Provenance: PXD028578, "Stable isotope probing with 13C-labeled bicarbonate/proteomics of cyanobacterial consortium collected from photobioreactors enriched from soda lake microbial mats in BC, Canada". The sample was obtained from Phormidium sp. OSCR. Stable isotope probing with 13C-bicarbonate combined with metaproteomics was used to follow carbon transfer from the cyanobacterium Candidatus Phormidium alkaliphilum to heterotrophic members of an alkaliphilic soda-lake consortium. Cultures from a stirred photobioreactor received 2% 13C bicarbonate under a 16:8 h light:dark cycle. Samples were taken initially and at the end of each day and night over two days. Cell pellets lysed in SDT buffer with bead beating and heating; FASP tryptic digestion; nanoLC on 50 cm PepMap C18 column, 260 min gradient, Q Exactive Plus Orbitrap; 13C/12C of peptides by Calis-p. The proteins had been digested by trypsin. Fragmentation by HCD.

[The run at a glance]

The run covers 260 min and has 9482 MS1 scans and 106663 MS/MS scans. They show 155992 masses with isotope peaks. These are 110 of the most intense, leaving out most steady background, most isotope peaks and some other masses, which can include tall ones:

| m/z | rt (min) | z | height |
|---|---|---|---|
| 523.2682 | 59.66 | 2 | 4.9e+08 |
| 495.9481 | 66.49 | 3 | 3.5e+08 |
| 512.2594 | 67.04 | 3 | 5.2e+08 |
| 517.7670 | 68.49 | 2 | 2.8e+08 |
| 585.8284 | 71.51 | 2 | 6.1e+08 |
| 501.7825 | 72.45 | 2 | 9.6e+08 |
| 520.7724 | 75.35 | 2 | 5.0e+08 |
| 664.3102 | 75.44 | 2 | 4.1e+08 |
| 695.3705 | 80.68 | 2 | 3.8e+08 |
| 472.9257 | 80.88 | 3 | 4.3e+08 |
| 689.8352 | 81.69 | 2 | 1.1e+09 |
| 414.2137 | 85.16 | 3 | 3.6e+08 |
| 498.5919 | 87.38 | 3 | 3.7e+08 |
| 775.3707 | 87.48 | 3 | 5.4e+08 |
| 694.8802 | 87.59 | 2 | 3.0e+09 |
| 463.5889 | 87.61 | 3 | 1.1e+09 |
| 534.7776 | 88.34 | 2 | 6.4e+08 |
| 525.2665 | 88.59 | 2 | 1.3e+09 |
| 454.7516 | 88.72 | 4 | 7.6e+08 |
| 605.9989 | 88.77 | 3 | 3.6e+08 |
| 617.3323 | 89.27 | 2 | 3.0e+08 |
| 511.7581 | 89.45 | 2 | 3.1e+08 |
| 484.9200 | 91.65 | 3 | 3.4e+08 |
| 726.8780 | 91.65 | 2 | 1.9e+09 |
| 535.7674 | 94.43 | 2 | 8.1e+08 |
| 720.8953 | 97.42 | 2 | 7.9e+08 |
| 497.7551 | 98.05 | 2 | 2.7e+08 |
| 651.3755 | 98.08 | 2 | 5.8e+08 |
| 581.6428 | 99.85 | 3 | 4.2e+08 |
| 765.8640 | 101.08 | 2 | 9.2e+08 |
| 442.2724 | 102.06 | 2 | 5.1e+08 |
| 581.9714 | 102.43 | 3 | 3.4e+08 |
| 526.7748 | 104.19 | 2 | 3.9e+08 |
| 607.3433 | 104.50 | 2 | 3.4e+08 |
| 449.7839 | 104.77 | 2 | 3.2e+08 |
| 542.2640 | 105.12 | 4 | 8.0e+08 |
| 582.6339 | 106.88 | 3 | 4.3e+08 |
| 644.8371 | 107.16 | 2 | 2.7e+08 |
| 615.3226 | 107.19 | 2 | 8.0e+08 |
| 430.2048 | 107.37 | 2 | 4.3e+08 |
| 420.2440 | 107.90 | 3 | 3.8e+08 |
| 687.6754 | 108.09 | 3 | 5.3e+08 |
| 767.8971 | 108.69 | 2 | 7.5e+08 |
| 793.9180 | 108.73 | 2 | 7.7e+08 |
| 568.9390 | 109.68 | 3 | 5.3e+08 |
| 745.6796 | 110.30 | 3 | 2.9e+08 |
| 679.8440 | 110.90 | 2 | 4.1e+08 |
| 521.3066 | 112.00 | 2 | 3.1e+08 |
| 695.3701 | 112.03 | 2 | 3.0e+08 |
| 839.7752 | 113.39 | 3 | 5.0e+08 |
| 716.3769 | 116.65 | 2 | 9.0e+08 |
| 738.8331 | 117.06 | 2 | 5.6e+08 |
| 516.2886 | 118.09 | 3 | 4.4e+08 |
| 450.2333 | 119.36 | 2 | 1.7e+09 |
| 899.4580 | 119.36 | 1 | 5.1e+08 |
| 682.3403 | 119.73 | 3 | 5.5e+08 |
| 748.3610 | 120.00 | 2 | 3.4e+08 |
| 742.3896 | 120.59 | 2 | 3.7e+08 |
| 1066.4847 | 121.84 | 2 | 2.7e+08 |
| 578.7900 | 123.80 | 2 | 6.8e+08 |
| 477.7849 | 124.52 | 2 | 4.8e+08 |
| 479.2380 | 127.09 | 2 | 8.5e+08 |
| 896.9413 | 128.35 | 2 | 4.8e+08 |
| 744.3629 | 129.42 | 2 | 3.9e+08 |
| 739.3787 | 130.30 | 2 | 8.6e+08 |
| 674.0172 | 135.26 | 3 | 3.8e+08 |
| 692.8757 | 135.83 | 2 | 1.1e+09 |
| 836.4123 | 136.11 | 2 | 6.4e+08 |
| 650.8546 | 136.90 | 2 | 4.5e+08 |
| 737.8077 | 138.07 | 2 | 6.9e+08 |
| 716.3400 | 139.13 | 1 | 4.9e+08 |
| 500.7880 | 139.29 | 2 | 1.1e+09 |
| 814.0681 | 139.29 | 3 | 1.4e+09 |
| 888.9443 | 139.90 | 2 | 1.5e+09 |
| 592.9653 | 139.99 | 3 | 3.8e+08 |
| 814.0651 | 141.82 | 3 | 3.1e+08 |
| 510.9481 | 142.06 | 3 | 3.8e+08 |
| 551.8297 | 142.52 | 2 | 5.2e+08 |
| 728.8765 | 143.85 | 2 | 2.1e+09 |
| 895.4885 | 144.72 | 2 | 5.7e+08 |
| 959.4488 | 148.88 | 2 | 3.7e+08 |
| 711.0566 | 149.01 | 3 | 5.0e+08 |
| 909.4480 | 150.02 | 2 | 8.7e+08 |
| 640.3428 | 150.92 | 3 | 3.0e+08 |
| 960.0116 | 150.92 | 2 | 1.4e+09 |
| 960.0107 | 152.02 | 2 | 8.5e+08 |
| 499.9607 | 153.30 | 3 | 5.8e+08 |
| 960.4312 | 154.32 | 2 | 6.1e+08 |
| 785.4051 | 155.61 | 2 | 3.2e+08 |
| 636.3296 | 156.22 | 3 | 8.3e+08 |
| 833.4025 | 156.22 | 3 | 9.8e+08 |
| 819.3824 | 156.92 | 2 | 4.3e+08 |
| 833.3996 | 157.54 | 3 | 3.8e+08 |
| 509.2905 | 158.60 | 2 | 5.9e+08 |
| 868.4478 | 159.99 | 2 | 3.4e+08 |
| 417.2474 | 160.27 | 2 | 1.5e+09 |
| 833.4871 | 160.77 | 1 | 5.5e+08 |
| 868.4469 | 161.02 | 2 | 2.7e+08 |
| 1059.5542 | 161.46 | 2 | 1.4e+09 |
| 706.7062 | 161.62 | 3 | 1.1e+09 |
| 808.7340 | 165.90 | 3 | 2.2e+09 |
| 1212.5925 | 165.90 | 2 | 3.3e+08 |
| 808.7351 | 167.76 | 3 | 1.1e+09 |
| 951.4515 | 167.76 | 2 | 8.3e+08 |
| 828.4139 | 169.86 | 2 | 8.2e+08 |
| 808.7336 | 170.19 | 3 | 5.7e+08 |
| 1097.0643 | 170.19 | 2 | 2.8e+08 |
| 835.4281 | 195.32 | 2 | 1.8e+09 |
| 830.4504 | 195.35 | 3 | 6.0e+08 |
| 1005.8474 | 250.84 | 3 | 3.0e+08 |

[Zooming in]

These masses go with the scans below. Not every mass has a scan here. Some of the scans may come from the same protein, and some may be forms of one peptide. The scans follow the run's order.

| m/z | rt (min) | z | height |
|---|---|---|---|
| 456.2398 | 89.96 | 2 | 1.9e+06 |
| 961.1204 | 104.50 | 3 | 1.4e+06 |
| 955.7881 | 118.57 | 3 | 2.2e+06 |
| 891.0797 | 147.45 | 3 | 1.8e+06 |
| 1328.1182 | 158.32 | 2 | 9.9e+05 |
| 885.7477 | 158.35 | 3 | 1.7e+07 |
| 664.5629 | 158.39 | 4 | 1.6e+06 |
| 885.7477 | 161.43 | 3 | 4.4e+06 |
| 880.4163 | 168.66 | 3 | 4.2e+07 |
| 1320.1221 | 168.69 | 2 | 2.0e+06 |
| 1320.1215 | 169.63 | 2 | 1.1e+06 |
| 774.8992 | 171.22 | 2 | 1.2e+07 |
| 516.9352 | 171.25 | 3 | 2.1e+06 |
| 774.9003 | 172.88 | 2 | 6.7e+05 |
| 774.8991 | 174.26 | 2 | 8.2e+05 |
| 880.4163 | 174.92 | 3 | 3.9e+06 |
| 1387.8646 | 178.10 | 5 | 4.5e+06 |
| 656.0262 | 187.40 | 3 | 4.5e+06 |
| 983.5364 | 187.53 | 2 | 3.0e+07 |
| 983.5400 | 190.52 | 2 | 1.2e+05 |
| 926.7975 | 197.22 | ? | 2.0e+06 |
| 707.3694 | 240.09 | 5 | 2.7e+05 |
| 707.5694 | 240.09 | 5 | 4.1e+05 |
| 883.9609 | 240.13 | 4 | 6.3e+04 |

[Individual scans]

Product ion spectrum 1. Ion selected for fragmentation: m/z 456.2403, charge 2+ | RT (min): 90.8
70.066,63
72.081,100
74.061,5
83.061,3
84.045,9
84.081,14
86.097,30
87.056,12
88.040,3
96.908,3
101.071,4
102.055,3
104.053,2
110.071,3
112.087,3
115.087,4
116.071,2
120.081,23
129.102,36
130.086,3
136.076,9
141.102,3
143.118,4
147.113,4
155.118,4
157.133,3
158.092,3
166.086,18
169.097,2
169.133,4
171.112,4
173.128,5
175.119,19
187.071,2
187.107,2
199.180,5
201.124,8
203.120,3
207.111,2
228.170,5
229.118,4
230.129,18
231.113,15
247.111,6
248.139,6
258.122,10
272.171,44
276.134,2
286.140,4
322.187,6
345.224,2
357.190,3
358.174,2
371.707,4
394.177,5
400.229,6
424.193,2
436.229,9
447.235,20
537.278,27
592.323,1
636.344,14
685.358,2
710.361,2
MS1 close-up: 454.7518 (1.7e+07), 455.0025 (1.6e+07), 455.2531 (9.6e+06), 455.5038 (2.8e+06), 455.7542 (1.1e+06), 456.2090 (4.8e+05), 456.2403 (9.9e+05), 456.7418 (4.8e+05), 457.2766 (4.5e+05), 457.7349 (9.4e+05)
Identified fragments:
  175.119 y1
  322.187 y2
  436.229 y3
  537.278 y4
  636.344 y5
  276.134 b2
  158.092 y1-NH3
  258.122 b2-H2O
  357.190 b3-H2O
  358.174 b3-NH3
  101.071 a1
  248.139 a2
  447.235 parent-H2O^2+
  72.081 V immonium
  74.061 T immonium
  84.045 Q-NH3 immonium
  87.056 N immonium
  112.087 R-NH3 immonium
  120.081 F immonium
Candidates:
1. QFVTNFR: good

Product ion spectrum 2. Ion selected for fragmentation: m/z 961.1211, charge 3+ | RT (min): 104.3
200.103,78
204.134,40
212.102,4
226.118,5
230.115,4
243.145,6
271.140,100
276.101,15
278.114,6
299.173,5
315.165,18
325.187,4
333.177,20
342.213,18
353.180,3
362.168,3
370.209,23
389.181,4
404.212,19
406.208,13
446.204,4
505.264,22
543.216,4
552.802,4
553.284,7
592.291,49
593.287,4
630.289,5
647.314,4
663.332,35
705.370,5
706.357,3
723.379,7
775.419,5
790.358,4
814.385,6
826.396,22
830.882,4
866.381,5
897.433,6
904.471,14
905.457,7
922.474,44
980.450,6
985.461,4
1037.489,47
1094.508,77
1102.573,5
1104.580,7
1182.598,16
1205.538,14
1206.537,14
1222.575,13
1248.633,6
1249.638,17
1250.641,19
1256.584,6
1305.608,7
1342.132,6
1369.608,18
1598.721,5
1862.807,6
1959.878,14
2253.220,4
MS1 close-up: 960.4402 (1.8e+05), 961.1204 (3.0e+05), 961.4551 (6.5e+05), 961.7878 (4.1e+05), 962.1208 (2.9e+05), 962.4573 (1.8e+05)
Identified fragments:
  204.134 y2
  333.177 y3
  404.212 y4
  505.264 y5
  592.291 y6
  663.332 y7
  826.396 y8
  1037.489 y10
  1094.508 y11
  1222.575 y12
  1369.608 y13
  1598.721 y15
  1862.807 y17
  1959.878 y18
  980.450 y18^2+
  1256.584 y22^2+
  200.103 b2
  271.140 b3
  370.209 b4
  647.314 b6
  775.419 b7
  922.474 b8
  1182.598 b10
  315.165 y3-H2O
  1205.538 y12-NH3
  1305.608 y13-CH4SO
  353.180 b4-NH3
  630.289 b6-NH3
  904.471 b8-H2O
  905.457 b8-NH3
  243.145 a3
  342.213 a4
  212.102 PN internal
  230.115 TQ internal
  276.101 QM[+15.9949] internal
  278.114 YN internal
  299.173 QAV internal
  406.208 YNK internal
  446.204 PNYA internal
  1206.537 y12-NH3 13C
Candidates:
1. AQAVYNKFPYTTQM[+15.9949]QGPNYASTAEGK: firm

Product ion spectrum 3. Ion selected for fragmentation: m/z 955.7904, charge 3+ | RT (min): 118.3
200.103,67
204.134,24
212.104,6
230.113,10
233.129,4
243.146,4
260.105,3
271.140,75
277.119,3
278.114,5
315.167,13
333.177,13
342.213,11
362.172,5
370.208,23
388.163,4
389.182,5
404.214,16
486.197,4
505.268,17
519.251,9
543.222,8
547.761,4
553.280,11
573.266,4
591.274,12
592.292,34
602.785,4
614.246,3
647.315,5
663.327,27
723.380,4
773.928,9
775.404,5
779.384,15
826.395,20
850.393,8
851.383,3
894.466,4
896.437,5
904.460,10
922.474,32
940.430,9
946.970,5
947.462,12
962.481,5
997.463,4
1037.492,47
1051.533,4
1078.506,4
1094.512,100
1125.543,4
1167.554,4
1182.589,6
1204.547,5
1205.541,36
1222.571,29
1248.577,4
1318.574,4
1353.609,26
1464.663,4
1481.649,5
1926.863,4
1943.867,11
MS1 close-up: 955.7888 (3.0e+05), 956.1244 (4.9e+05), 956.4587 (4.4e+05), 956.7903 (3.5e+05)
Compared with scan 2, the neutral mass is about 15.99 Da lighter. Shared peaks include that scan's y4, y5, y6, y7, y8, y10, y11 and y12. Moved by the same mass, divided by the ion's charge: that scan's y13 to 1353.609, y18 to 1943.867, y22^2+ to 1248.577.
Identified fragments:
  204.134 y2
  333.177 y3
  404.214 y4
  505.268 y5
  592.292 y6
  663.327 y7
  826.395 y8
  940.430 y9
  1037.492 y10
  519.251 y10^2+
  1094.512 y11
  547.761 y11^2+
  1222.571 y12
  1353.609 y13
  1481.649 y14
  1943.867 y18
  1248.577 y22^2+
  200.103 b2
  271.140 b3
  370.208 b4
  647.315 b6
  775.404 b7
  922.474 b8
  1182.589 b10
  315.167 y3-H2O
  1204.547 y12-H2O
  1205.541 y12-NH3
  602.785 y12-H2O^2+
  1464.663 y14-NH3
  1926.863 y18-NH3
  904.460 b8-H2O
  243.146 a3
  342.213 a4
  212.104 PN internal
  230.113 TQ internal
  260.105 QM internal
  278.114 YN internal
  362.172 PYT internal
  388.163 QMQ internal
  553.280 YNKF internal
  591.274 PYTTQ internal
Candidates:
1. AQAVYNKFPYTTQMQGPNYASTAEGK: firm

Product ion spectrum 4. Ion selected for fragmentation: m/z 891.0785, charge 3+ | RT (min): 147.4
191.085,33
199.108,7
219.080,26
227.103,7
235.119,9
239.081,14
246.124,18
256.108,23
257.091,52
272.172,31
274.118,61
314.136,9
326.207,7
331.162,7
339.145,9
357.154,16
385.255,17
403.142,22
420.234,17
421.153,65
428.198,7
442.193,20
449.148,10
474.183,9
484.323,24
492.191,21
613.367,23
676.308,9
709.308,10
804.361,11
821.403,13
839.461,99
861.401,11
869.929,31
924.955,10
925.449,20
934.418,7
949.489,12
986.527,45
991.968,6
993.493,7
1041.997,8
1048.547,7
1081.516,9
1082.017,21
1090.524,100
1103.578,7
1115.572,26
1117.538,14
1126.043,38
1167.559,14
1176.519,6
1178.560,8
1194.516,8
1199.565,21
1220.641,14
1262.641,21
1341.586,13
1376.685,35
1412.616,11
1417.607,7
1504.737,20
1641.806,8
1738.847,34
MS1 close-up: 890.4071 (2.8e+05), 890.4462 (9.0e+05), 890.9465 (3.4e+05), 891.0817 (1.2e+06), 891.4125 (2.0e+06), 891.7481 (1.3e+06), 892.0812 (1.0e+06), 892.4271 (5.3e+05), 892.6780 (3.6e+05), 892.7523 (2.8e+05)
Identified fragments:
  272.172 y2
  385.255 y3
  484.323 y4
  613.367 y5
  839.461 y7
  420.234 y7^2+
  986.527 y8
  1115.572 y9
  1262.641 y10
  1376.685 y11
  1504.737 y12
  1641.806 y13
  821.403 y13^2+
  1738.847 y14
  869.929 y14^2+
  1041.997 y17^2+
  1090.524 y18^2+
  1126.043 y19^2+
  1199.565 y20^2+
  274.118 b2
  421.153 b3
  492.191 b4
  924.955 y15-H2O^2+
  925.449 y15-NH3^2+
  1081.516 y18-H2O^2+
  1082.017 y18-NH3^2+
  1117.538 y19-NH3^2+
  1167.559 y20-CH4SO^2+
  256.108 b2-H2O
  357.154 b3-CH4SO
  403.142 b3-H2O
  474.183 b4-H2O
  246.124 a2
  191.085 M[+15.9949]A-CO internal
  199.108 PT internal
  219.080 M[+15.9949]A internal
  227.103 PE internal
  235.119 PH internal
  314.136 PTD internal
  442.193 PTDQ internal
  676.308 PTDQPH internal
Candidates:
1. AW[+15.9949]M[+15.9949]APTDQPHQNFEFPEEVLPR: fair

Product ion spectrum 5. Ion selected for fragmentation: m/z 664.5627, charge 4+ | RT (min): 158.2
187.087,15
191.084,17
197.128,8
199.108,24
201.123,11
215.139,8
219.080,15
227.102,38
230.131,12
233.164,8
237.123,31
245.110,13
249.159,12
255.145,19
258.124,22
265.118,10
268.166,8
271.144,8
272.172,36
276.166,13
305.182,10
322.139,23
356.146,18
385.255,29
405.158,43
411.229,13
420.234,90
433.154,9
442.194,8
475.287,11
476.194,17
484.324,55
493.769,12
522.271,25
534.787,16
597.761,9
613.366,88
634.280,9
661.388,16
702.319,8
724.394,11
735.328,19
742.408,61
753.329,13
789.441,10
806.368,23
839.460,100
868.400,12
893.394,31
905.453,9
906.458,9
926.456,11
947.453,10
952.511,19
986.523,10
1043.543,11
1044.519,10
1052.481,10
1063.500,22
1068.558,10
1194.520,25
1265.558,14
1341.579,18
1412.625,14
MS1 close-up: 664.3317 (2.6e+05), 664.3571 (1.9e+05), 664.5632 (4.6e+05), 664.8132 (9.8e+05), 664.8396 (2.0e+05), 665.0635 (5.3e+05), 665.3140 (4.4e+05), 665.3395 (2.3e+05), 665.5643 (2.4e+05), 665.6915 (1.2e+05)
Identified fragments:
  272.172 y2
  385.255 y3
  484.324 y4
  613.366 y5
  742.408 y6
  839.460 y7
  420.234 y7^2+
  986.523 y8
  493.769 y8^2+
  258.124 b2
  405.158 b3
  476.194 b4
  255.145 y2-NH3
  724.394 y6-H2O
  411.229 y7-H2O^2+
  230.131 a2
  191.084 M[+15.9949]A-CO internal
  199.108 PT internal
  219.080 M[+15.9949]A internal
  227.102 PE internal
  356.146 PEE internal
  442.194 PTDQ internal
  753.329 PHQNFE internal
Candidates:
1. AWM[+15.9949]APTDQPHQNFEFPEEVLPR: good

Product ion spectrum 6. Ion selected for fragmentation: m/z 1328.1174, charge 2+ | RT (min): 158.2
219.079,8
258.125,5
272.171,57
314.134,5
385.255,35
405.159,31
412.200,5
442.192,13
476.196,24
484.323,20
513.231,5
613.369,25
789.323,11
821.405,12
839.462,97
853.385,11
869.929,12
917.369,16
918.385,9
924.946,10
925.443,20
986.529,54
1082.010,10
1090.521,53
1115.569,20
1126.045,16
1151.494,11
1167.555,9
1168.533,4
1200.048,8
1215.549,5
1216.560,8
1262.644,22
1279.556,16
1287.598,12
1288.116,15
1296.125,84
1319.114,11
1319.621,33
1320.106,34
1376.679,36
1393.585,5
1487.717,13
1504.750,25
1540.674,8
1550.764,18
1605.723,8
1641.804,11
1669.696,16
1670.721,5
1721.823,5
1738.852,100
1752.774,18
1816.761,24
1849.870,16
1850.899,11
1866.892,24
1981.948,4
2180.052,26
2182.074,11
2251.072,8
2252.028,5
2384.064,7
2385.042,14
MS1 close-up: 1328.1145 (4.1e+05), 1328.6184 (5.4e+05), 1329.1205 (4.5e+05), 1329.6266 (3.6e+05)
The same neutral mass as scan 5, at another charge and at about the same time. Recurring here: that scan's b3, b4, y2, y3, y4, y5, y7 and y8.
Identified fragments:
  272.171 y2
  385.255 y3
  484.323 y4
  613.369 y5
  839.462 y7
  986.529 y8
  1115.569 y9
  1262.644 y10
  1376.679 y11
  1504.750 y12
  1641.804 y13
  821.405 y13^2+
  1738.852 y14
  869.929 y14^2+
  1866.892 y15
  1981.948 y16
  2180.052 y18
  1090.521 y18^2+
  2251.072 y19
  1126.045 y19^2+
  258.125 b2
  405.159 b3
  476.196 b4
  789.323 b7
  917.369 b8
  1151.494 b10
  1279.556 b11
  1393.585 b12
  1540.674 b13
  1669.696 b14
  1816.761 b15
  2384.064 b20
  1487.717 y12-NH3
  1721.823 y14-NH3
  1849.870 y15-NH3
  924.946 y15-H2O^2+
  925.443 y15-NH3^2+
  1082.010 y18-NH3^2+
  412.200 b4-CH4SO
  853.385 b8-CH4SO
  1215.549 b11-CH4SO
  1752.774 b15-CH4SO
  1296.125 parent-CH4SO^2+
  1319.114 parent-H2O^2+
  1319.621 parent-NH3^2+
  219.079 M[+15.9949]A internal
  314.134 PTD internal
  442.192 PTDQ internal
Candidates:
1. AWM[+15.9949]APTDQPHQNFEFPEEVLPR: firm

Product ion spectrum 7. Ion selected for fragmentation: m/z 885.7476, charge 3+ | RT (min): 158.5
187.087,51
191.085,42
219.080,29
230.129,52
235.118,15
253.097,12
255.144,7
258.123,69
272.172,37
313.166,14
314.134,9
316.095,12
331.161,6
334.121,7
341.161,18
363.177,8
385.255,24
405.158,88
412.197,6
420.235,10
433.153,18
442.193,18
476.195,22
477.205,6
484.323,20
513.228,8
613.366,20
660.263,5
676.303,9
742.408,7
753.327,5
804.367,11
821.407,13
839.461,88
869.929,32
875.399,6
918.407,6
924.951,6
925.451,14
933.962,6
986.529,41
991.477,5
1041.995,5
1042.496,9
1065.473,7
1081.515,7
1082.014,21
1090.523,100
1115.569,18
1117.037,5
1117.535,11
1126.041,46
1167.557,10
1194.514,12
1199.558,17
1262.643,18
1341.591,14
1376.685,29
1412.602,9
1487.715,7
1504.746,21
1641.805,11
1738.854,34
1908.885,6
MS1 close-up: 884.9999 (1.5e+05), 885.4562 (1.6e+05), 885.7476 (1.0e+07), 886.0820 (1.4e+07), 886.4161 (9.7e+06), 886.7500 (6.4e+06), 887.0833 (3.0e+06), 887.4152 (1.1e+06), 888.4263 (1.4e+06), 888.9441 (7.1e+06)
The same neutral mass as scan 5, in a different charge state and at about the same time. Recurring here: that scan's y2, y3, y4, y5, y6, y7, y7^2+ and y8.
Identified fragments:
  272.172 y2
  385.255 y3
  484.323 y4
  613.366 y5
  742.408 y6
  839.461 y7
  420.235 y7^2+
  986.529 y8
  1115.569 y9
  1262.643 y10
  1376.685 y11
  1504.746 y12
  1641.805 y13
  821.407 y13^2+
  1738.854 y14
  869.929 y14^2+
  933.962 y15^2+
  991.477 y16^2+
  1041.995 y17^2+
  1090.523 y18^2+
  1126.041 y19^2+
  1199.558 y20^2+
  258.123 b2
  405.158 b3
  476.195 b4
  255.144 y2-NH3
  1487.715 y12-NH3
  924.951 y15-H2O^2+
  925.451 y15-NH3^2+
  1081.515 y18-H2O^2+
  1082.014 y18-NH3^2+
  1117.037 y19-H2O^2+
  1117.535 y19-NH3^2+
  1167.557 y20-CH4SO^2+
  341.161 b3-CH4SO
  412.197 b4-CH4SO
  230.129 a2
  191.085 M[+15.9949]A-CO internal
  219.080 M[+15.9949]A internal
  235.118 PH internal
  314.134 PTD internal
  334.121 WM[+15.9949] internal
  363.177 QPH internal
  442.193 PTDQ internal
  676.303 PTDQPH internal
  753.327 PHQNFE internal
  1042.496 y17^2+ 13C
Candidates:
1. AWM[+15.9949]APTDQPHQNFEFPEEVLPR: firm

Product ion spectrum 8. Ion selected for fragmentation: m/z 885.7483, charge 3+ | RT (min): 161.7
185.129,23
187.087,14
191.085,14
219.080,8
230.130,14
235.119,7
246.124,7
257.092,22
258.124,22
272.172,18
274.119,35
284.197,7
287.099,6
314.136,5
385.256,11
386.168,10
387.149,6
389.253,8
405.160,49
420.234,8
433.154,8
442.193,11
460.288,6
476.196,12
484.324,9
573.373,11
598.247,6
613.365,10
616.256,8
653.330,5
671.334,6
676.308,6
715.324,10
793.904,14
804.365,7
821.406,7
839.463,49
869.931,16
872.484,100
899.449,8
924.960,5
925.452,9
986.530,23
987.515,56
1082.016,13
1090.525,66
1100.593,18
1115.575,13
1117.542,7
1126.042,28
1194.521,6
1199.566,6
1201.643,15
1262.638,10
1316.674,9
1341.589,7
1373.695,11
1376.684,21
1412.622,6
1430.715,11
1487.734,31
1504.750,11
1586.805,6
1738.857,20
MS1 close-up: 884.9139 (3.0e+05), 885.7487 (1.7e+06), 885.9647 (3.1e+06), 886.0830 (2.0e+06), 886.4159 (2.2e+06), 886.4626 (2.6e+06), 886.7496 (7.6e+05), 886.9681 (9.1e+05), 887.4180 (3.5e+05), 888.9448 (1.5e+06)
Same neutral mass as scan 5, at another charge, but 3 min later. Recurring here: scan 5's b4, y2, y3, y4, y5, y7, y7^2+ and y8.
Identified fragments:
  272.172 y2
  385.256 y3
  484.324 y4
  613.365 y5
  839.463 y7
  420.234 y7^2+
  986.530 y8
  1115.575 y9
  1262.638 y10
  1376.684 y11
  1504.750 y12
  821.406 y13^2+
  1738.857 y14
  869.931 y14^2+
  1090.525 y18^2+
  1126.042 y19^2+
  1199.566 y20^2+
  258.124 b2
  405.160 b3
  476.196 b4
  924.960 y15-H2O^2+
  925.452 y15-NH3^2+
  1082.016 y18-NH3^2+
  387.149 b3-H2O
  230.130 a2
  191.085 M[+15.9949]A-CO internal
  219.080 M[+15.9949]A internal
  235.119 PH internal
  314.136 PTD internal
  442.193 PTDQ internal
  676.308 PTDQPH internal
Candidates:
1. AWM[+15.9949]APTDQPHQNFEFPEEVLPR: firm

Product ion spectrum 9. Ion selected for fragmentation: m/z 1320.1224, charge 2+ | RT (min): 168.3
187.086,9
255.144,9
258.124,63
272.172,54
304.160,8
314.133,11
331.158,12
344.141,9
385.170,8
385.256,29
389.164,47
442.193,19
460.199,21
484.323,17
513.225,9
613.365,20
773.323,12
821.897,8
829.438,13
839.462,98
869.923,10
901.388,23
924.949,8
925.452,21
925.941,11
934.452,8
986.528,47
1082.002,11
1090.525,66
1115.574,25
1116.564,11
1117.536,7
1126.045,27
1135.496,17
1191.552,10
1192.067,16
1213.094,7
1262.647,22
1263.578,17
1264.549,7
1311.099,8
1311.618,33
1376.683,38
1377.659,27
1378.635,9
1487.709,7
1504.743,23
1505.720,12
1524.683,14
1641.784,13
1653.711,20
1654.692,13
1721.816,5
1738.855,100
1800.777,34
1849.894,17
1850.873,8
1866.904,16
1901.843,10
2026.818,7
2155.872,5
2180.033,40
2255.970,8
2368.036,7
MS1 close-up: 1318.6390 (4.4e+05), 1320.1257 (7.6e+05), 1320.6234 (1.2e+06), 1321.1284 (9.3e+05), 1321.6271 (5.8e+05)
Against scan 6, this peptide measures about 15.99 Da lighter. Recurring here: that scan's y12, y13, y14, y14^2+, y15, y18, y18^2+ and y19^2+. Shifted by that mass: that scan's b3 to 389.164, b4 to 460.199, b7 to 773.323, b8 to 901.388, b10 to 1135.496.
Identified fragments:
  272.172 y2
  385.256 y3
  484.323 y4
  613.365 y5
  839.462 y7
  986.528 y8
  1115.574 y9
  1262.647 y10
  1376.683 y11
  1504.743 y12
  1641.784 y13
  1738.855 y14
  869.923 y14^2+
  1866.904 y15
  2180.033 y18
  1090.525 y18^2+
  1126.045 y19^2+
  1191.552 y20^2+
  258.124 b2
  389.164 b3
  460.199 b4
  773.323 b7
  901.388 b8
  1135.496 b10
  1524.683 b13
  1653.711 b14
  1800.777 b15
  255.144 y2-NH3
  1487.709 y12-NH3
  1721.816 y14-NH3
  1849.894 y15-NH3
  924.949 y15-H2O^2+
  925.452 y15-NH3^2+
  1082.002 y18-NH3^2+
  1117.536 y19-NH3^2+
  442.193 b4-H2O
  1311.618 parent-NH3^2+
  314.133 PTD internal
  385.170 APTD internal
Candidates:
1. AWMAPTDQPHQNFEFPEEVLPR: firm

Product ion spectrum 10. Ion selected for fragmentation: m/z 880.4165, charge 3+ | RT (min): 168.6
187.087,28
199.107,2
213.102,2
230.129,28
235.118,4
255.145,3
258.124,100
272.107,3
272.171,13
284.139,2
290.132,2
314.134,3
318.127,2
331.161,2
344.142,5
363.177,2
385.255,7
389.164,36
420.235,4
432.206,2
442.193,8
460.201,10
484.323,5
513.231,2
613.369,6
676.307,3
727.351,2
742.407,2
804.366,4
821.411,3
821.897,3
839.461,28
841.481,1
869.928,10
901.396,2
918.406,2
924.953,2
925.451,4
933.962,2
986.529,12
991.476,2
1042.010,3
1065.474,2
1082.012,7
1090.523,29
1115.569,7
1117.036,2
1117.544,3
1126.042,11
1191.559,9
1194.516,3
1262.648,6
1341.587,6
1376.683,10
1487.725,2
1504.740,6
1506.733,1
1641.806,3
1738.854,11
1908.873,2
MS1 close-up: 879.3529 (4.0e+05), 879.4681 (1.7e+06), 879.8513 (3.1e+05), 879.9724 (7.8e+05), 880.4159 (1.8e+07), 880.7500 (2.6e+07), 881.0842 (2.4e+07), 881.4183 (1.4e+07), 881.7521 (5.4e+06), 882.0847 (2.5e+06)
Same neutral mass as scan 9, in a different charge state and at about the same time. Recurring here: scan 9's y11, y12, y13, y14, y14^2+, y18^2+, y19^2+ and y20^2+.
Identified fragments:
  272.171 y2
  385.255 y3
  484.323 y4
  613.369 y5
  742.407 y6
  839.461 y7
  420.235 y7^2+
  986.529 y8
  1115.569 y9
  1262.648 y10
  1376.683 y11
  1504.740 y12
  1641.806 y13
  821.411 y13^2+
  1738.854 y14
  869.928 y14^2+
  933.962 y15^2+
  991.476 y16^2+
  1042.010 y17^2+
  1090.523 y18^2+
  1126.042 y19^2+
  1191.559 y20^2+
  258.124 b2
  389.164 b3
  460.201 b4
  901.396 b8
  255.145 y2-NH3
  1487.725 y12-NH3
  924.953 y15-H2O^2+
  925.451 y15-NH3^2+
  1082.012 y18-NH3^2+
  1117.036 y19-H2O^2+
  442.193 b4-H2O
  230.129 a2
  432.206 a4
  199.107 PT internal
  235.118 PH internal
  290.132 WM-CO internal
  314.134 PTD internal
  318.127 WM internal
  363.177 QPH internal
  676.307 PTDQPH internal
  1117.544 y19-H2O^2+ 13C
Candidates:
1. AWMAPTDQPHQNFEFPEEVLPR: firm

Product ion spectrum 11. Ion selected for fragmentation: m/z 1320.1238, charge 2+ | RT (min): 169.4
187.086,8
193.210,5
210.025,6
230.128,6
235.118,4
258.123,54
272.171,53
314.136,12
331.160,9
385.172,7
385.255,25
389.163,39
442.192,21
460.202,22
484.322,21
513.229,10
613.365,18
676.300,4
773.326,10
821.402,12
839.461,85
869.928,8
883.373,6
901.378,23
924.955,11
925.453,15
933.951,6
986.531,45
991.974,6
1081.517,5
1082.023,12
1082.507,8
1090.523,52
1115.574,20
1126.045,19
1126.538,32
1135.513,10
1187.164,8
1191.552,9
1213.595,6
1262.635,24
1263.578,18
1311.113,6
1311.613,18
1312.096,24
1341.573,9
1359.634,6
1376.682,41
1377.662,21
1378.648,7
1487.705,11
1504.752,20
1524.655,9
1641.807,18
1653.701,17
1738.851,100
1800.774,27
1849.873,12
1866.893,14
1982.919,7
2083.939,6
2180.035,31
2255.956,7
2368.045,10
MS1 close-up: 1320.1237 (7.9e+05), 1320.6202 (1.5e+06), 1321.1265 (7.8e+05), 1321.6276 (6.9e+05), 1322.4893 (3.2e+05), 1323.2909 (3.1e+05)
Same precursor as scan 9. Recurring here: scan 9's y13, y14, y14^2+, y15, y18, y18^2+, y19^2+ and y20^2+.
Identified fragments:
  272.171 y2
  385.255 y3
  484.322 y4
  613.365 y5
  839.461 y7
  986.531 y8
  1115.574 y9
  1262.635 y10
  1376.682 y11
  1504.752 y12
  1641.807 y13
  821.402 y13^2+
  1738.851 y14
  869.928 y14^2+
  1866.893 y15
  933.951 y15^2+
  2180.035 y18
  1090.523 y18^2+
  1126.045 y19^2+
  1191.552 y20^2+
  258.123 b2
  389.163 b3
  460.202 b4
  773.326 b7
  901.378 b8
  1135.513 b10
  1524.655 b13
  1653.701 b14
  1800.774 b15
  2368.045 b20
  1359.634 y11-NH3
  1487.705 y12-NH3
  1849.873 y15-NH3
  924.955 y15-H2O^2+
  925.453 y15-NH3^2+
  1081.517 y18-H2O^2+
  1082.023 y18-NH3^2+
  442.192 b4-H2O
  883.373 b8-H2O
  230.128 a2
  1311.113 parent-H2O^2+
  1311.613 parent-NH3^2+
  235.118 PH internal
  314.136 PTD internal
  385.172 APTD internal
  676.300 PTDQPH internal
  1126.538 y19^2+ 13C
Candidates:
1. AWMAPTDQPHQNFEFPEEVLPR: firm

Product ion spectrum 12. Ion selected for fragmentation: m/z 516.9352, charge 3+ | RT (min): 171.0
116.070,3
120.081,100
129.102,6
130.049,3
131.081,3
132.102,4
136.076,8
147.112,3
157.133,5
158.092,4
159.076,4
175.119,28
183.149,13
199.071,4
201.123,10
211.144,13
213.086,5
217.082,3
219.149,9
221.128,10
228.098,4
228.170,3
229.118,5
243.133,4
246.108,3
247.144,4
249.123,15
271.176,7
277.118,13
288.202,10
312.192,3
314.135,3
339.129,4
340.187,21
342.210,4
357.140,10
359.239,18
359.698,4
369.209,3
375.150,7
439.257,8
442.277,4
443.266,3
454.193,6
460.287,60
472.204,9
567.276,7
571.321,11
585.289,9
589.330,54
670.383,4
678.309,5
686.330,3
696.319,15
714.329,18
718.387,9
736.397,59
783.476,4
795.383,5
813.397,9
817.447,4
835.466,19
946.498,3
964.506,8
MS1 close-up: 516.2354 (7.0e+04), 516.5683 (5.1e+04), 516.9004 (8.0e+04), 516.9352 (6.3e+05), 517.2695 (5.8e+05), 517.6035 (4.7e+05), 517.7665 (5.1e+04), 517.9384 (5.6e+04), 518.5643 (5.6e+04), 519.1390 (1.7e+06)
Identified fragments:
  175.119 y1
  288.202 y2
  359.239 y3
  460.287 y4
  589.330 y5
  736.397 y6
  835.466 y7
  964.506 y8
  159.076 b2
  246.108 b3
  375.150 b4
  472.204 b5
  585.289 b6
  714.329 b7
  813.397 b8
  158.092 y1-NH3
  271.176 y2-NH3
  342.210 y3-NH3
  442.277 y4-H2O
  571.321 y5-H2O
  718.387 y6-H2O
  359.698 y6-H2O^2+
  817.447 y7-H2O
  946.498 y8-H2O
  228.098 b3-H2O
  357.140 b4-H2O
  454.193 b5-H2O
  567.276 b6-H2O
  696.319 b7-H2O
  795.383 b8-H2O
  131.081 a2
  686.330 a7
  183.149 PL-CO internal
  199.071 SE-H2O internal
  201.123 EV-CO internal
  211.144 PL internal
  217.082 SE internal
  219.149 VF-CO internal
  229.118 EV internal
  243.133 LE internal
  247.144 VF internal
  249.123 FE-CO internal
  277.118 FE internal
  314.135 SEP internal
  340.187 EPL internal
  439.257 PLEV internal
  120.081 F immonium
Candidates:
1. TGSEPLEVFETAIR: firm

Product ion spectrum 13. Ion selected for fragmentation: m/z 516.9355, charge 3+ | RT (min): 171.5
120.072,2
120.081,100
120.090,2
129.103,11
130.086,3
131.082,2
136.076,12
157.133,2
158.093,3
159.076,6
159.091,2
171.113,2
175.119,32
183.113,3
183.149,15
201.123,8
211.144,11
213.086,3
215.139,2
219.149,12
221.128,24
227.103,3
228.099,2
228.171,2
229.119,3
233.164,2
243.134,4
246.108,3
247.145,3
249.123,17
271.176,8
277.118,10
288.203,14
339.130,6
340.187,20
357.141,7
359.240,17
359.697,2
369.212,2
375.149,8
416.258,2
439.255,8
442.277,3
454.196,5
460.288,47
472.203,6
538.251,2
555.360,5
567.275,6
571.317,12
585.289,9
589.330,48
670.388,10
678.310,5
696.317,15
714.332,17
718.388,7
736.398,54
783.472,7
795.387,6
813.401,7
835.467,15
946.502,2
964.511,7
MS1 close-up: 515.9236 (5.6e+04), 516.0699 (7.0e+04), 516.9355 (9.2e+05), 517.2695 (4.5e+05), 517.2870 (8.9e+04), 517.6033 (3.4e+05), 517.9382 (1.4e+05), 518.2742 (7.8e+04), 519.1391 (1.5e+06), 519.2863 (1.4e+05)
The same precursor as scan 12. Recurring here: that scan's y1, y2, y3, y4, y5, y6, y7 and y8.
Identified fragments:
  175.119 y1
  288.203 y2
  359.240 y3
  460.288 y4
  589.330 y5
  736.398 y6
  835.467 y7
  964.511 y8
  159.076 b2
  246.108 b3
  375.149 b4
  472.203 b5
  585.289 b6
  714.332 b7
  813.401 b8
  158.093 y1-NH3
  271.176 y2-NH3
  442.277 y4-H2O
  571.317 y5-H2O
  718.388 y6-H2O
  359.697 y6-H2O^2+
  946.502 y8-H2O
  228.099 b3-H2O
  357.141 b4-H2O
  454.196 b5-H2O
  567.275 b6-H2O
  696.317 b7-H2O
  795.387 b8-H2O
  131.082 a2
  183.149 PL-CO internal
  201.123 EV-CO internal
  211.144 PL internal
  215.139 LE-CO internal
  219.149 VF-CO internal
  227.103 EP internal
  229.119 EV internal
  243.134 LE internal
  247.145 VF internal
  249.123 FE-CO internal
  277.118 FE internal
  340.187 EPL internal
  439.255 PLEV internal
  120.081 F immonium
Candidates:
1. TGSEPLEVFETAIR: firm

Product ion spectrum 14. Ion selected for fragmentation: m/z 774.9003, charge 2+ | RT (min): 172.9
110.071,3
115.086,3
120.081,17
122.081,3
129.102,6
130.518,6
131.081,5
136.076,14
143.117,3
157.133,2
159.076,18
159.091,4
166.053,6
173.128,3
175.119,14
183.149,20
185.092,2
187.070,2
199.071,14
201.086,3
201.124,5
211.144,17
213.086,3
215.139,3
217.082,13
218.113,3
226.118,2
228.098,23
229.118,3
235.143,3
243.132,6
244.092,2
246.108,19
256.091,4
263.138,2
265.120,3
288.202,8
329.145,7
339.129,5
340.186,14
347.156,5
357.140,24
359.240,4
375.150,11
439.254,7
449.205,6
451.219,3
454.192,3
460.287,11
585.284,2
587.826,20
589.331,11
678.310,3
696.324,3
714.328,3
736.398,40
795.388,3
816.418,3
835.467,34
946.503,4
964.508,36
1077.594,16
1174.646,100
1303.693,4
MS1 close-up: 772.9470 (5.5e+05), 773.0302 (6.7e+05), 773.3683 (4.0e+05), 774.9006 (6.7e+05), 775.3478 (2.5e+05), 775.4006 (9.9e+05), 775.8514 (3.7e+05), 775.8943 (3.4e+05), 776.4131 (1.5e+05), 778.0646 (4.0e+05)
Same neutral mass as scan 13, in a different charge state. Recurring here: that scan's y1, y2, y3, y4, y5, y6, y7 and y8.
Identified fragments:
  175.119 y1
  288.202 y2
  359.240 y3
  460.287 y4
  589.331 y5
  736.398 y6
  835.467 y7
  964.508 y8
  1077.594 y9
  1174.646 y10
  587.826 y10^2+
  1303.693 y11
  159.076 b2
  246.108 b3
  375.150 b4
  585.284 b6
  714.328 b7
  946.503 y8-H2O
  228.098 b3-H2O
  357.140 b4-H2O
  454.192 b5-H2O
  696.324 b7-H2O
  795.388 b8-H2O
  131.081 a2
  218.113 a3
  347.156 a4
  183.149 PL-CO internal
  199.071 SE-H2O internal
  201.124 EV-CO internal
  211.144 PL internal
  215.139 LE-CO internal
  217.082 SE internal
  229.118 EV internal
  243.132 LE internal
  340.186 EPL internal
  439.254 PLEV internal
  449.205 FETA internal
  120.081 F immonium
Candidates:
1. TGSEPLEVFETAIR: firm

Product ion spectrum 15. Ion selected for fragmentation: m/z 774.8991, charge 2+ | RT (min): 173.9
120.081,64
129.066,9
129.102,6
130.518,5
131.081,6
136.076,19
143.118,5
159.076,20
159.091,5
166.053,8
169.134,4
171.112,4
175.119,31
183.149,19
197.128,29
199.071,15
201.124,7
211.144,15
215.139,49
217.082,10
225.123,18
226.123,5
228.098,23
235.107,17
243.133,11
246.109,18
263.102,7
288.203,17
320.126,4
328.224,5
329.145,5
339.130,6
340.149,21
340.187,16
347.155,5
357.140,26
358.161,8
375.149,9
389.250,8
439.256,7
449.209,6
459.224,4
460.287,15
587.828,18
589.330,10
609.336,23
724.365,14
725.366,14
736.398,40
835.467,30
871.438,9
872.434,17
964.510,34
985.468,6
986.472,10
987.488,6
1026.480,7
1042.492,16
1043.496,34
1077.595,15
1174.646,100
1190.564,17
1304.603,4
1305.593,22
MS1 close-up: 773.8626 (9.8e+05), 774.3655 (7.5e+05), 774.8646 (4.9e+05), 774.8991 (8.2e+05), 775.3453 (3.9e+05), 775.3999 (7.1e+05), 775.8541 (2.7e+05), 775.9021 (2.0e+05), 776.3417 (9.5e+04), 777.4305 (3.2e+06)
Same neutral mass as scan 12, at another charge, but 3 min later. The peaks in common include scan 12's b4, y1, y2, y4, y5, y6, y7 and y8.
Identified fragments:
  175.119 y1
  288.203 y2
  460.287 y4
  589.330 y5
  736.398 y6
  835.467 y7
  964.510 y8
  1077.595 y9
  1174.646 y10
  587.828 y10^2+
  159.076 b2
  246.109 b3
  375.149 b4
  1190.564 b11
  228.098 b3-H2O
  357.140 b4-H2O
  131.081 a2
  347.155 a4
  183.149 PL-CO internal
  199.071 SE-H2O internal
  211.144 PL internal
  215.139 LE-CO internal
  217.082 SE internal
  225.123 LE-H2O internal
  243.133 LE internal
  340.187 EPL internal
  439.256 PLEV internal
  120.081 F immonium
Candidates:
1. TGSEPLEVFETAIR: firm

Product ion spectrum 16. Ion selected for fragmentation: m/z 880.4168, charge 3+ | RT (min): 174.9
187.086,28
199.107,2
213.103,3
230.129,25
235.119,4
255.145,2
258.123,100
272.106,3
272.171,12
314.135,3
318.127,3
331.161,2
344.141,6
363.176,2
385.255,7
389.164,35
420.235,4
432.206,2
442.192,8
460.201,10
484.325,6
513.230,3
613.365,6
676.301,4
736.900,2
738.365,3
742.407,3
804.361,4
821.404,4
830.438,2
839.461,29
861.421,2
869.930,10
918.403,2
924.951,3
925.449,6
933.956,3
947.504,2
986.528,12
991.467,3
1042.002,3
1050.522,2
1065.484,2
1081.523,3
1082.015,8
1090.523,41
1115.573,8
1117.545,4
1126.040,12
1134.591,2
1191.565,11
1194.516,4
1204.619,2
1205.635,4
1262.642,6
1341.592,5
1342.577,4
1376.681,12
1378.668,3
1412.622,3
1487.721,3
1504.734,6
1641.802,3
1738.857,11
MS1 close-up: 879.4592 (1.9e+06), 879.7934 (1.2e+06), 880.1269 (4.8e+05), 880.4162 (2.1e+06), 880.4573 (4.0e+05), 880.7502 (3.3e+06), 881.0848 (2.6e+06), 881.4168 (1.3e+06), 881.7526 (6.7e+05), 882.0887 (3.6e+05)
The same precursor as scan 10, but 6 min later. Recurring here: scan 10's y14, y14^2+, y15^2+, y16^2+, y17^2+, y18^2+, y19^2+ and y20^2+.
Identified fragments:
  272.171 y2
  385.255 y3
  484.325 y4
  613.365 y5
  742.407 y6
  839.461 y7
  420.235 y7^2+
  986.528 y8
  1115.573 y9
  1262.642 y10
  1376.681 y11
  1504.734 y12
  1641.802 y13
  821.404 y13^2+
  1738.857 y14
  869.930 y14^2+
  933.956 y15^2+
  991.467 y16^2+
  1042.002 y17^2+
  1090.523 y18^2+
  1126.040 y19^2+
  1191.565 y20^2+
  258.123 b2
  389.164 b3
  460.201 b4
  255.145 y2-NH3
  1487.721 y12-NH3
  861.421 y14-NH3^2+
  924.951 y15-H2O^2+
  925.449 y15-NH3^2+
  1081.523 y18-H2O^2+
  1082.015 y18-NH3^2+
  442.192 b4-H2O
  230.129 a2
  432.206 a4
  199.107 PT internal
  235.119 PH internal
  314.135 PTD internal
  318.127 WM internal
  363.176 QPH internal
  676.301 PTDQPH internal
Candidates:
1. AWMAPTDQPHQNFEFPEEVLPR: firm

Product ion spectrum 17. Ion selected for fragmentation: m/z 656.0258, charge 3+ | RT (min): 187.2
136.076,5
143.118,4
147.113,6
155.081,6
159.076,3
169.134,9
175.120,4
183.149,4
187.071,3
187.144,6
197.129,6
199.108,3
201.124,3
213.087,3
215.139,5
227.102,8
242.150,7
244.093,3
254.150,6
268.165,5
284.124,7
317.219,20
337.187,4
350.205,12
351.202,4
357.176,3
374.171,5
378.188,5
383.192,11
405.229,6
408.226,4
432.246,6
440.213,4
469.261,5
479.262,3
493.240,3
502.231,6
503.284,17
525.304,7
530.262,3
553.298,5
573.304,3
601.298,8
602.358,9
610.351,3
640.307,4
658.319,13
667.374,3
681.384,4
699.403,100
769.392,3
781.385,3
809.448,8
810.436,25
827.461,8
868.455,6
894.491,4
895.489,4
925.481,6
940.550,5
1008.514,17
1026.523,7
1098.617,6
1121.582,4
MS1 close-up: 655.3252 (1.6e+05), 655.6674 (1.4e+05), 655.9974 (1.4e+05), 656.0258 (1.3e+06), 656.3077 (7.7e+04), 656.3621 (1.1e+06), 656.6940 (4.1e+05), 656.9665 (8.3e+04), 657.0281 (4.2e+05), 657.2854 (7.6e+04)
Identified fragments:
  147.113 y1
  317.219 y3
  432.246 y4
  503.284 y5
  602.358 y6
  699.403 y7
  350.205 y7^2+
  827.461 y8
  940.550 y9
  1098.617 y11
  254.150 b3
  383.192 b4
  530.262 b5
  601.298 b6
  658.319 b7
  868.455 b9
  925.481 b10
  1026.523 b11
  809.448 y8-H2O
  810.436 y8-NH3
  405.229 y8-H2O^2+
  640.307 b7-H2O
  1008.514 b11-H2O
  573.304 a6
  155.081 GP internal
  159.076 GT internal
  169.134 PV-CO internal
  187.071 AD internal
  187.144 TL-CO internal
  197.129 PV internal
  199.108 PE-CO internal
  215.139 TL internal
  227.102 PE internal
  242.150 LQ internal
  244.093 ADG internal
  268.165 GPL internal
  284.124 GPE internal
  357.176 ADGL internal
  374.171 PEF internal
  440.213 PVADG internal
  502.231 PEFAG internal
  553.298 PVADGL internal
  610.351 PLGTLQ internal
Candidates:
1. VGPEFAGPLGTLQPVADGLK: firm

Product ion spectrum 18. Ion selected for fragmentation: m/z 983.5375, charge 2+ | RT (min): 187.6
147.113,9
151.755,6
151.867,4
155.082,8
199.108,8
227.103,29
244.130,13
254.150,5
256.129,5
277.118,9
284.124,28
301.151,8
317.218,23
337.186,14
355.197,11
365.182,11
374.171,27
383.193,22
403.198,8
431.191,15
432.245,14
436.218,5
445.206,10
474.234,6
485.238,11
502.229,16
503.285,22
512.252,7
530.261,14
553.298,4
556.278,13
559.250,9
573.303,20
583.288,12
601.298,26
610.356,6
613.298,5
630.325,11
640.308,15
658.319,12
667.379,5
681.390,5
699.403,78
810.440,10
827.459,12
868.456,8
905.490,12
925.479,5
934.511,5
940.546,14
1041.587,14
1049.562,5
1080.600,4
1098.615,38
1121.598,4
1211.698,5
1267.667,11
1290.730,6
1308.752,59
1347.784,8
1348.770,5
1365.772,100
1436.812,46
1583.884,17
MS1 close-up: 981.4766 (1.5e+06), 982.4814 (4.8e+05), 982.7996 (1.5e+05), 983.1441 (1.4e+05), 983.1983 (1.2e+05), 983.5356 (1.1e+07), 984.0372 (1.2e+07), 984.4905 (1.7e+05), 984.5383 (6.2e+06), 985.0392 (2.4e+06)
Same neutral mass as scan 17, in a different charge state and at about the same time. Recurring here: scan 17's y1, y3, y4, y5, y7, y8, y9 and y11.
Identified fragments:
  147.113 y1
  317.218 y3
  432.245 y4
  503.285 y5
  699.403 y7
  827.459 y8
  940.546 y9
  1041.587 y10
  1098.615 y11
  1211.698 y12
  1308.752 y13
  1365.772 y14
  1436.812 y15
  1583.884 y16
  905.490 y18^2+
  254.150 b3
  383.193 b4
  530.261 b5
  601.298 b6
  658.319 b7
  868.456 b9
  925.479 b10
  1267.667 b13
  681.390 y7-H2O
  810.440 y8-NH3
  1080.600 y11-H2O
  1290.730 y13-H2O
  365.182 b4-H2O
  512.252 b5-H2O
  583.288 b6-H2O
  640.308 b7-H2O
  1121.598 b12-H2O
  355.197 a4
  573.303 a6
  630.325 a7
  155.082 GP internal
  199.108 PE-CO internal
  227.103 PE internal
  277.118 EF internal
  284.124 GPE internal
  374.171 PEF internal
  431.191 GPEF internal
  445.206 PEFA internal
  502.229 PEFAG internal
  553.298 PVADGL internal
  610.356 PLGTLQ internal
Candidates:
1. VGPEFAGPLGTLQPVADGLK: firm

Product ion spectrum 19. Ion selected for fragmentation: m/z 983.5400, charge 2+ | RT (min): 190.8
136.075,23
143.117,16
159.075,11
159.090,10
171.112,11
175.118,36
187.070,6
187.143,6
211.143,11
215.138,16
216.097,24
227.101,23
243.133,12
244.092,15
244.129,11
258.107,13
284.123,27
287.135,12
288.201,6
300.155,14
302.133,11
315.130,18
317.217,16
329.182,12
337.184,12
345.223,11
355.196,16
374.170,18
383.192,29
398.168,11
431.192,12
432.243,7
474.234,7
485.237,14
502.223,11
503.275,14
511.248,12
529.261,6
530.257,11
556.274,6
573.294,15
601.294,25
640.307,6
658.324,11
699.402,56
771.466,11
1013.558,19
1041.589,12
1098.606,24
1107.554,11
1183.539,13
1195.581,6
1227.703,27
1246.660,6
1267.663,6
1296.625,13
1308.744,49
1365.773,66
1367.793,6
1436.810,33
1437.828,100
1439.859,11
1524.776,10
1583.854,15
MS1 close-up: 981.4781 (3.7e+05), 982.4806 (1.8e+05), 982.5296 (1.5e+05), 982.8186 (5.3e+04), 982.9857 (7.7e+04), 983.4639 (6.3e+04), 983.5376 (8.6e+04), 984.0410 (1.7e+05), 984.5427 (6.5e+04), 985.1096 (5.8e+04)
Same precursor as scan 18, but 3 min later. Shared peaks include scan 18's y5, y7, y10, y11, y13, y14, y15 and y16.
Identified fragments:
  317.217 y3
  432.243 y4
  503.275 y5
  699.402 y7
  1041.589 y10
  1098.606 y11
  1308.744 y13
  1365.773 y14
  1436.810 y15
  1583.854 y16
  383.192 b4
  530.257 b5
  601.294 b6
  658.324 b7
  1267.663 b13
  640.307 b7-H2O
  355.196 a4
  244.092 ADG internal
  284.123 GPE internal
  374.170 PEF internal
  431.192 GPEF internal
Candidates:
1. VGPEFAGPLGTLQPVADGLK: firm

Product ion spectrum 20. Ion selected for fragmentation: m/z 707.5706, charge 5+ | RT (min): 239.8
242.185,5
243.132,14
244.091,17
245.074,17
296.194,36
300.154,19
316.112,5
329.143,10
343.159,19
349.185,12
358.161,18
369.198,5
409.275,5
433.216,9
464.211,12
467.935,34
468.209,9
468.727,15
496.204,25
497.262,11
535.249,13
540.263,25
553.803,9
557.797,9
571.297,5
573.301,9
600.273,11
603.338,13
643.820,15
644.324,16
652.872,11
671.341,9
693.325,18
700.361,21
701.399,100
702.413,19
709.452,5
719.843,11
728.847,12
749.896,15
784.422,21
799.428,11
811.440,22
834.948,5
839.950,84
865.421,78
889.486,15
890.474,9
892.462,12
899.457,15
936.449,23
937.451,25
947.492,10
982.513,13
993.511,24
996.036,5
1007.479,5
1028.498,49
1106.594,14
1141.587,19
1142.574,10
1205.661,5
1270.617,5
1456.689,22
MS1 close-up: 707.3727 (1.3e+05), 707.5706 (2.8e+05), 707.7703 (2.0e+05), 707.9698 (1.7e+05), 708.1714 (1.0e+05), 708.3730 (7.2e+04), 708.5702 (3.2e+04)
Identified fragments:
  369.198 y3
  540.263 y5
  865.421 y8
  433.216 y8^2+
  993.511 y9
  497.262 y9^2+
  1106.594 y10
  553.803 y10^2+
  1205.661 y11
  603.338 y11^2+
  652.872 y12^2+
  701.399 y13^2+
  467.935 y13^3+
  811.440 y15^2+
  839.950 y16^2+
  889.486 y17^2+
  982.513 y19^2+
  671.341 b6
  784.422 b7
  899.457 b8
  1028.498 b9
  1141.587 b10
  571.297 b10^2+
  1270.617 b11
  693.325 b12^2+
  1456.689 b13
  728.847 b13^2+
  719.843 b13-H2O^2+
  242.185 IK internal
  243.132 EL internal
  245.074 DE internal
  296.194 PVV internal
  300.154 DAI internal
  316.112 EDA internal
  329.143 DVGG internal
  343.159 ADVG internal
  358.161 LDE internal
Candidates:
1. GTVIHYLDELEDAIADVGGYPVVIKPLDGNHGR as its M+1 isotope: firm

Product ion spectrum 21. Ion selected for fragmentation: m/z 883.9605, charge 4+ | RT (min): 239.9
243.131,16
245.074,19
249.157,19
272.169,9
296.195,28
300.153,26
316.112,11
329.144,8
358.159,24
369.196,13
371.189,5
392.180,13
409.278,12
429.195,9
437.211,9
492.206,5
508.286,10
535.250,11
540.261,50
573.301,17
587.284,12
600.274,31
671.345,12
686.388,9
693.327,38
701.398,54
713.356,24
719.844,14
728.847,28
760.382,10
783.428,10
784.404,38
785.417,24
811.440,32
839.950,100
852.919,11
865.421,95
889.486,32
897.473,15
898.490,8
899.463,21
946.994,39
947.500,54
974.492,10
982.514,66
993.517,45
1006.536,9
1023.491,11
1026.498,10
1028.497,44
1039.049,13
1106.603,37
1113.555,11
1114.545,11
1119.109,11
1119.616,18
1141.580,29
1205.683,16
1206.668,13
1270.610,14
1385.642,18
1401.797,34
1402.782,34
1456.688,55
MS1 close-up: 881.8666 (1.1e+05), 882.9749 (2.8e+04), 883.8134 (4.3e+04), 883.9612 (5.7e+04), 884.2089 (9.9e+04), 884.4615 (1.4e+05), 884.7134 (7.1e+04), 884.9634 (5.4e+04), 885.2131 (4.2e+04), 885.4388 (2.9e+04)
Identified fragments:
  369.196 y3
  540.261 y5
  865.421 y8
  993.517 y9
  1106.603 y10
  1205.683 y11
  1401.797 y13
  701.398 y13^2+
  811.440 y15^2+
  839.950 y16^2+
  889.486 y17^2+
  946.994 y18^2+
  982.514 y19^2+
  1039.049 y20^2+
  508.286 b5
  671.345 b6
  899.463 b8
  1028.497 b9
  1141.580 b10
  1270.610 b11
  1385.642 b12
  693.327 b12^2+
  1456.688 b13
  728.847 b13^2+
  719.844 b13-H2O^2+
  243.131 EL internal
  245.074 DE internal
  296.195 PVV internal
  300.153 DAI internal
  316.112 EDA internal
  329.144 DVGG internal
  358.159 LDE internal
  371.189 DAIA internal
  392.180 YLD internal
  409.278 PVVI internal
  429.195 LEDA internal
  947.500 y18^2+ 13C
Candidates:
1. GTVIHYLDELEDAIADVGGYPVVIKPLDGNHGR: firm

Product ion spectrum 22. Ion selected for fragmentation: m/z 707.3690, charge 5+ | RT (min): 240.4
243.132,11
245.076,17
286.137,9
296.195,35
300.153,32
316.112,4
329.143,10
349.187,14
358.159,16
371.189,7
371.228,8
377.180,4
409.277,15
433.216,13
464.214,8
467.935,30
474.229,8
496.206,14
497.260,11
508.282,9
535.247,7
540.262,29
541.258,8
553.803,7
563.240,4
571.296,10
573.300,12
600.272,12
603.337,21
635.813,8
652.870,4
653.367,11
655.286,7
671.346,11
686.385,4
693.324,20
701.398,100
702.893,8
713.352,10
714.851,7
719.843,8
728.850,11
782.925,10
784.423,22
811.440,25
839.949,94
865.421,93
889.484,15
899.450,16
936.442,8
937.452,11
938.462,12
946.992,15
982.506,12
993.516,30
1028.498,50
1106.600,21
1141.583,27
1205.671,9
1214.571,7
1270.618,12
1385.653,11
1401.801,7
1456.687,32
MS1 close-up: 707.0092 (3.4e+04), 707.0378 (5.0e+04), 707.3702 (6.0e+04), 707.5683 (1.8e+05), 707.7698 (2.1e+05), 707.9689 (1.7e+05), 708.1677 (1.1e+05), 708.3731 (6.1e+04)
Same neutral mass as scan 21, in a different charge state and at about the same time. The peaks in common include that scan's y11, y13, y13^2+, y15^2+, y16^2+, y17^2+, y18^2+ and y19^2+.
Identified fragments:
  540.262 y5
  655.286 y6
  865.421 y8
  433.216 y8^2+
  993.516 y9
  497.260 y9^2+
  1106.600 y10
  553.803 y10^2+
  1205.671 y11
  603.337 y11^2+
  652.870 y12^2+
  1401.801 y13
  701.398 y13^2+
  467.935 y13^3+
  782.925 y14^2+
  811.440 y15^2+
  839.949 y16^2+
  889.484 y17^2+
  946.992 y18^2+
  982.506 y19^2+
  371.228 b4
  508.282 b5
  671.346 b6
  784.423 b7
  899.450 b8
  1028.498 b9
  1141.583 b10
  571.296 b10^2+
  1270.618 b11
  635.813 b11^2+
  1385.653 b12
  693.324 b12^2+
  1456.687 b13
  728.850 b13^2+
  719.843 b13-H2O^2+
  243.132 EL internal
  245.076 DE internal
  286.137 ADV internal
  296.195 PVV internal
  300.153 DAI internal
  316.112 EDA internal
  329.143 DVGG internal
  358.159 LDE internal
  371.189 DAIA internal
  377.180 VGGY internal
  409.277 PVVI internal
Candidates:
1. GTVIHYLDELEDAIADVGGYPVVIKPLDGNHGR: firm

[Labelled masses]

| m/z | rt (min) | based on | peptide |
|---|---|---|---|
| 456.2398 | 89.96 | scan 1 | QFVTNFR |
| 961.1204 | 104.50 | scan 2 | AQAVYNKFPYTTQM[+15.9949]QGPNYASTAEGK |
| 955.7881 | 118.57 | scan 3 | AQAVYNKFPYTTQMQGPNYASTAEGK |
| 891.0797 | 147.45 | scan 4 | AW[+15.9949]M[+15.9949]APTDQPHQNFEFPEEVLPR (uncertain) |
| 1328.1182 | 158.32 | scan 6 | AWM[+15.9949]APTDQPHQNFEFPEEVLPR |
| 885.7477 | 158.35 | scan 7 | AWM[+15.9949]APTDQPHQNFEFPEEVLPR |
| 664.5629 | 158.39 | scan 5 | AWM[+15.9949]APTDQPHQNFEFPEEVLPR |
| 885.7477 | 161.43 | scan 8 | AWM[+15.9949]APTDQPHQNFEFPEEVLPR |
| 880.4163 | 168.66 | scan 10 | AWMAPTDQPHQNFEFPEEVLPR |
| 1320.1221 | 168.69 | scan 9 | AWMAPTDQPHQNFEFPEEVLPR |
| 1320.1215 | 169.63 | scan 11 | AWMAPTDQPHQNFEFPEEVLPR |
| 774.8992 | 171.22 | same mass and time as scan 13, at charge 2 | TGSEPLEVFETAIR |
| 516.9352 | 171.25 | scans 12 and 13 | TGSEPLEVFETAIR |
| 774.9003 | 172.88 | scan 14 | TGSEPLEVFETAIR |
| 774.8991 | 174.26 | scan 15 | TGSEPLEVFETAIR |
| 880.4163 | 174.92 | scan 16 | AWMAPTDQPHQNFEFPEEVLPR |
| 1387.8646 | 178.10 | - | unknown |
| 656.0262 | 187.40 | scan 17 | VGPEFAGPLGTLQPVADGLK |
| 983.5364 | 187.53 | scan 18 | VGPEFAGPLGTLQPVADGLK |
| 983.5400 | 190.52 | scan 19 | VGPEFAGPLGTLQPVADGLK |
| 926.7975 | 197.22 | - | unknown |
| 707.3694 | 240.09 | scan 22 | GTVIHYLDELEDAIADVGGYPVVIKPLDGNHGR |
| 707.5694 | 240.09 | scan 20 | GTVIHYLDELEDAIADVGGYPVVIKPLDGNHGR as its M+1 isotope |
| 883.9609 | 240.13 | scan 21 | GTVIHYLDELEDAIADVGGYPVVIKPLDGNHGR |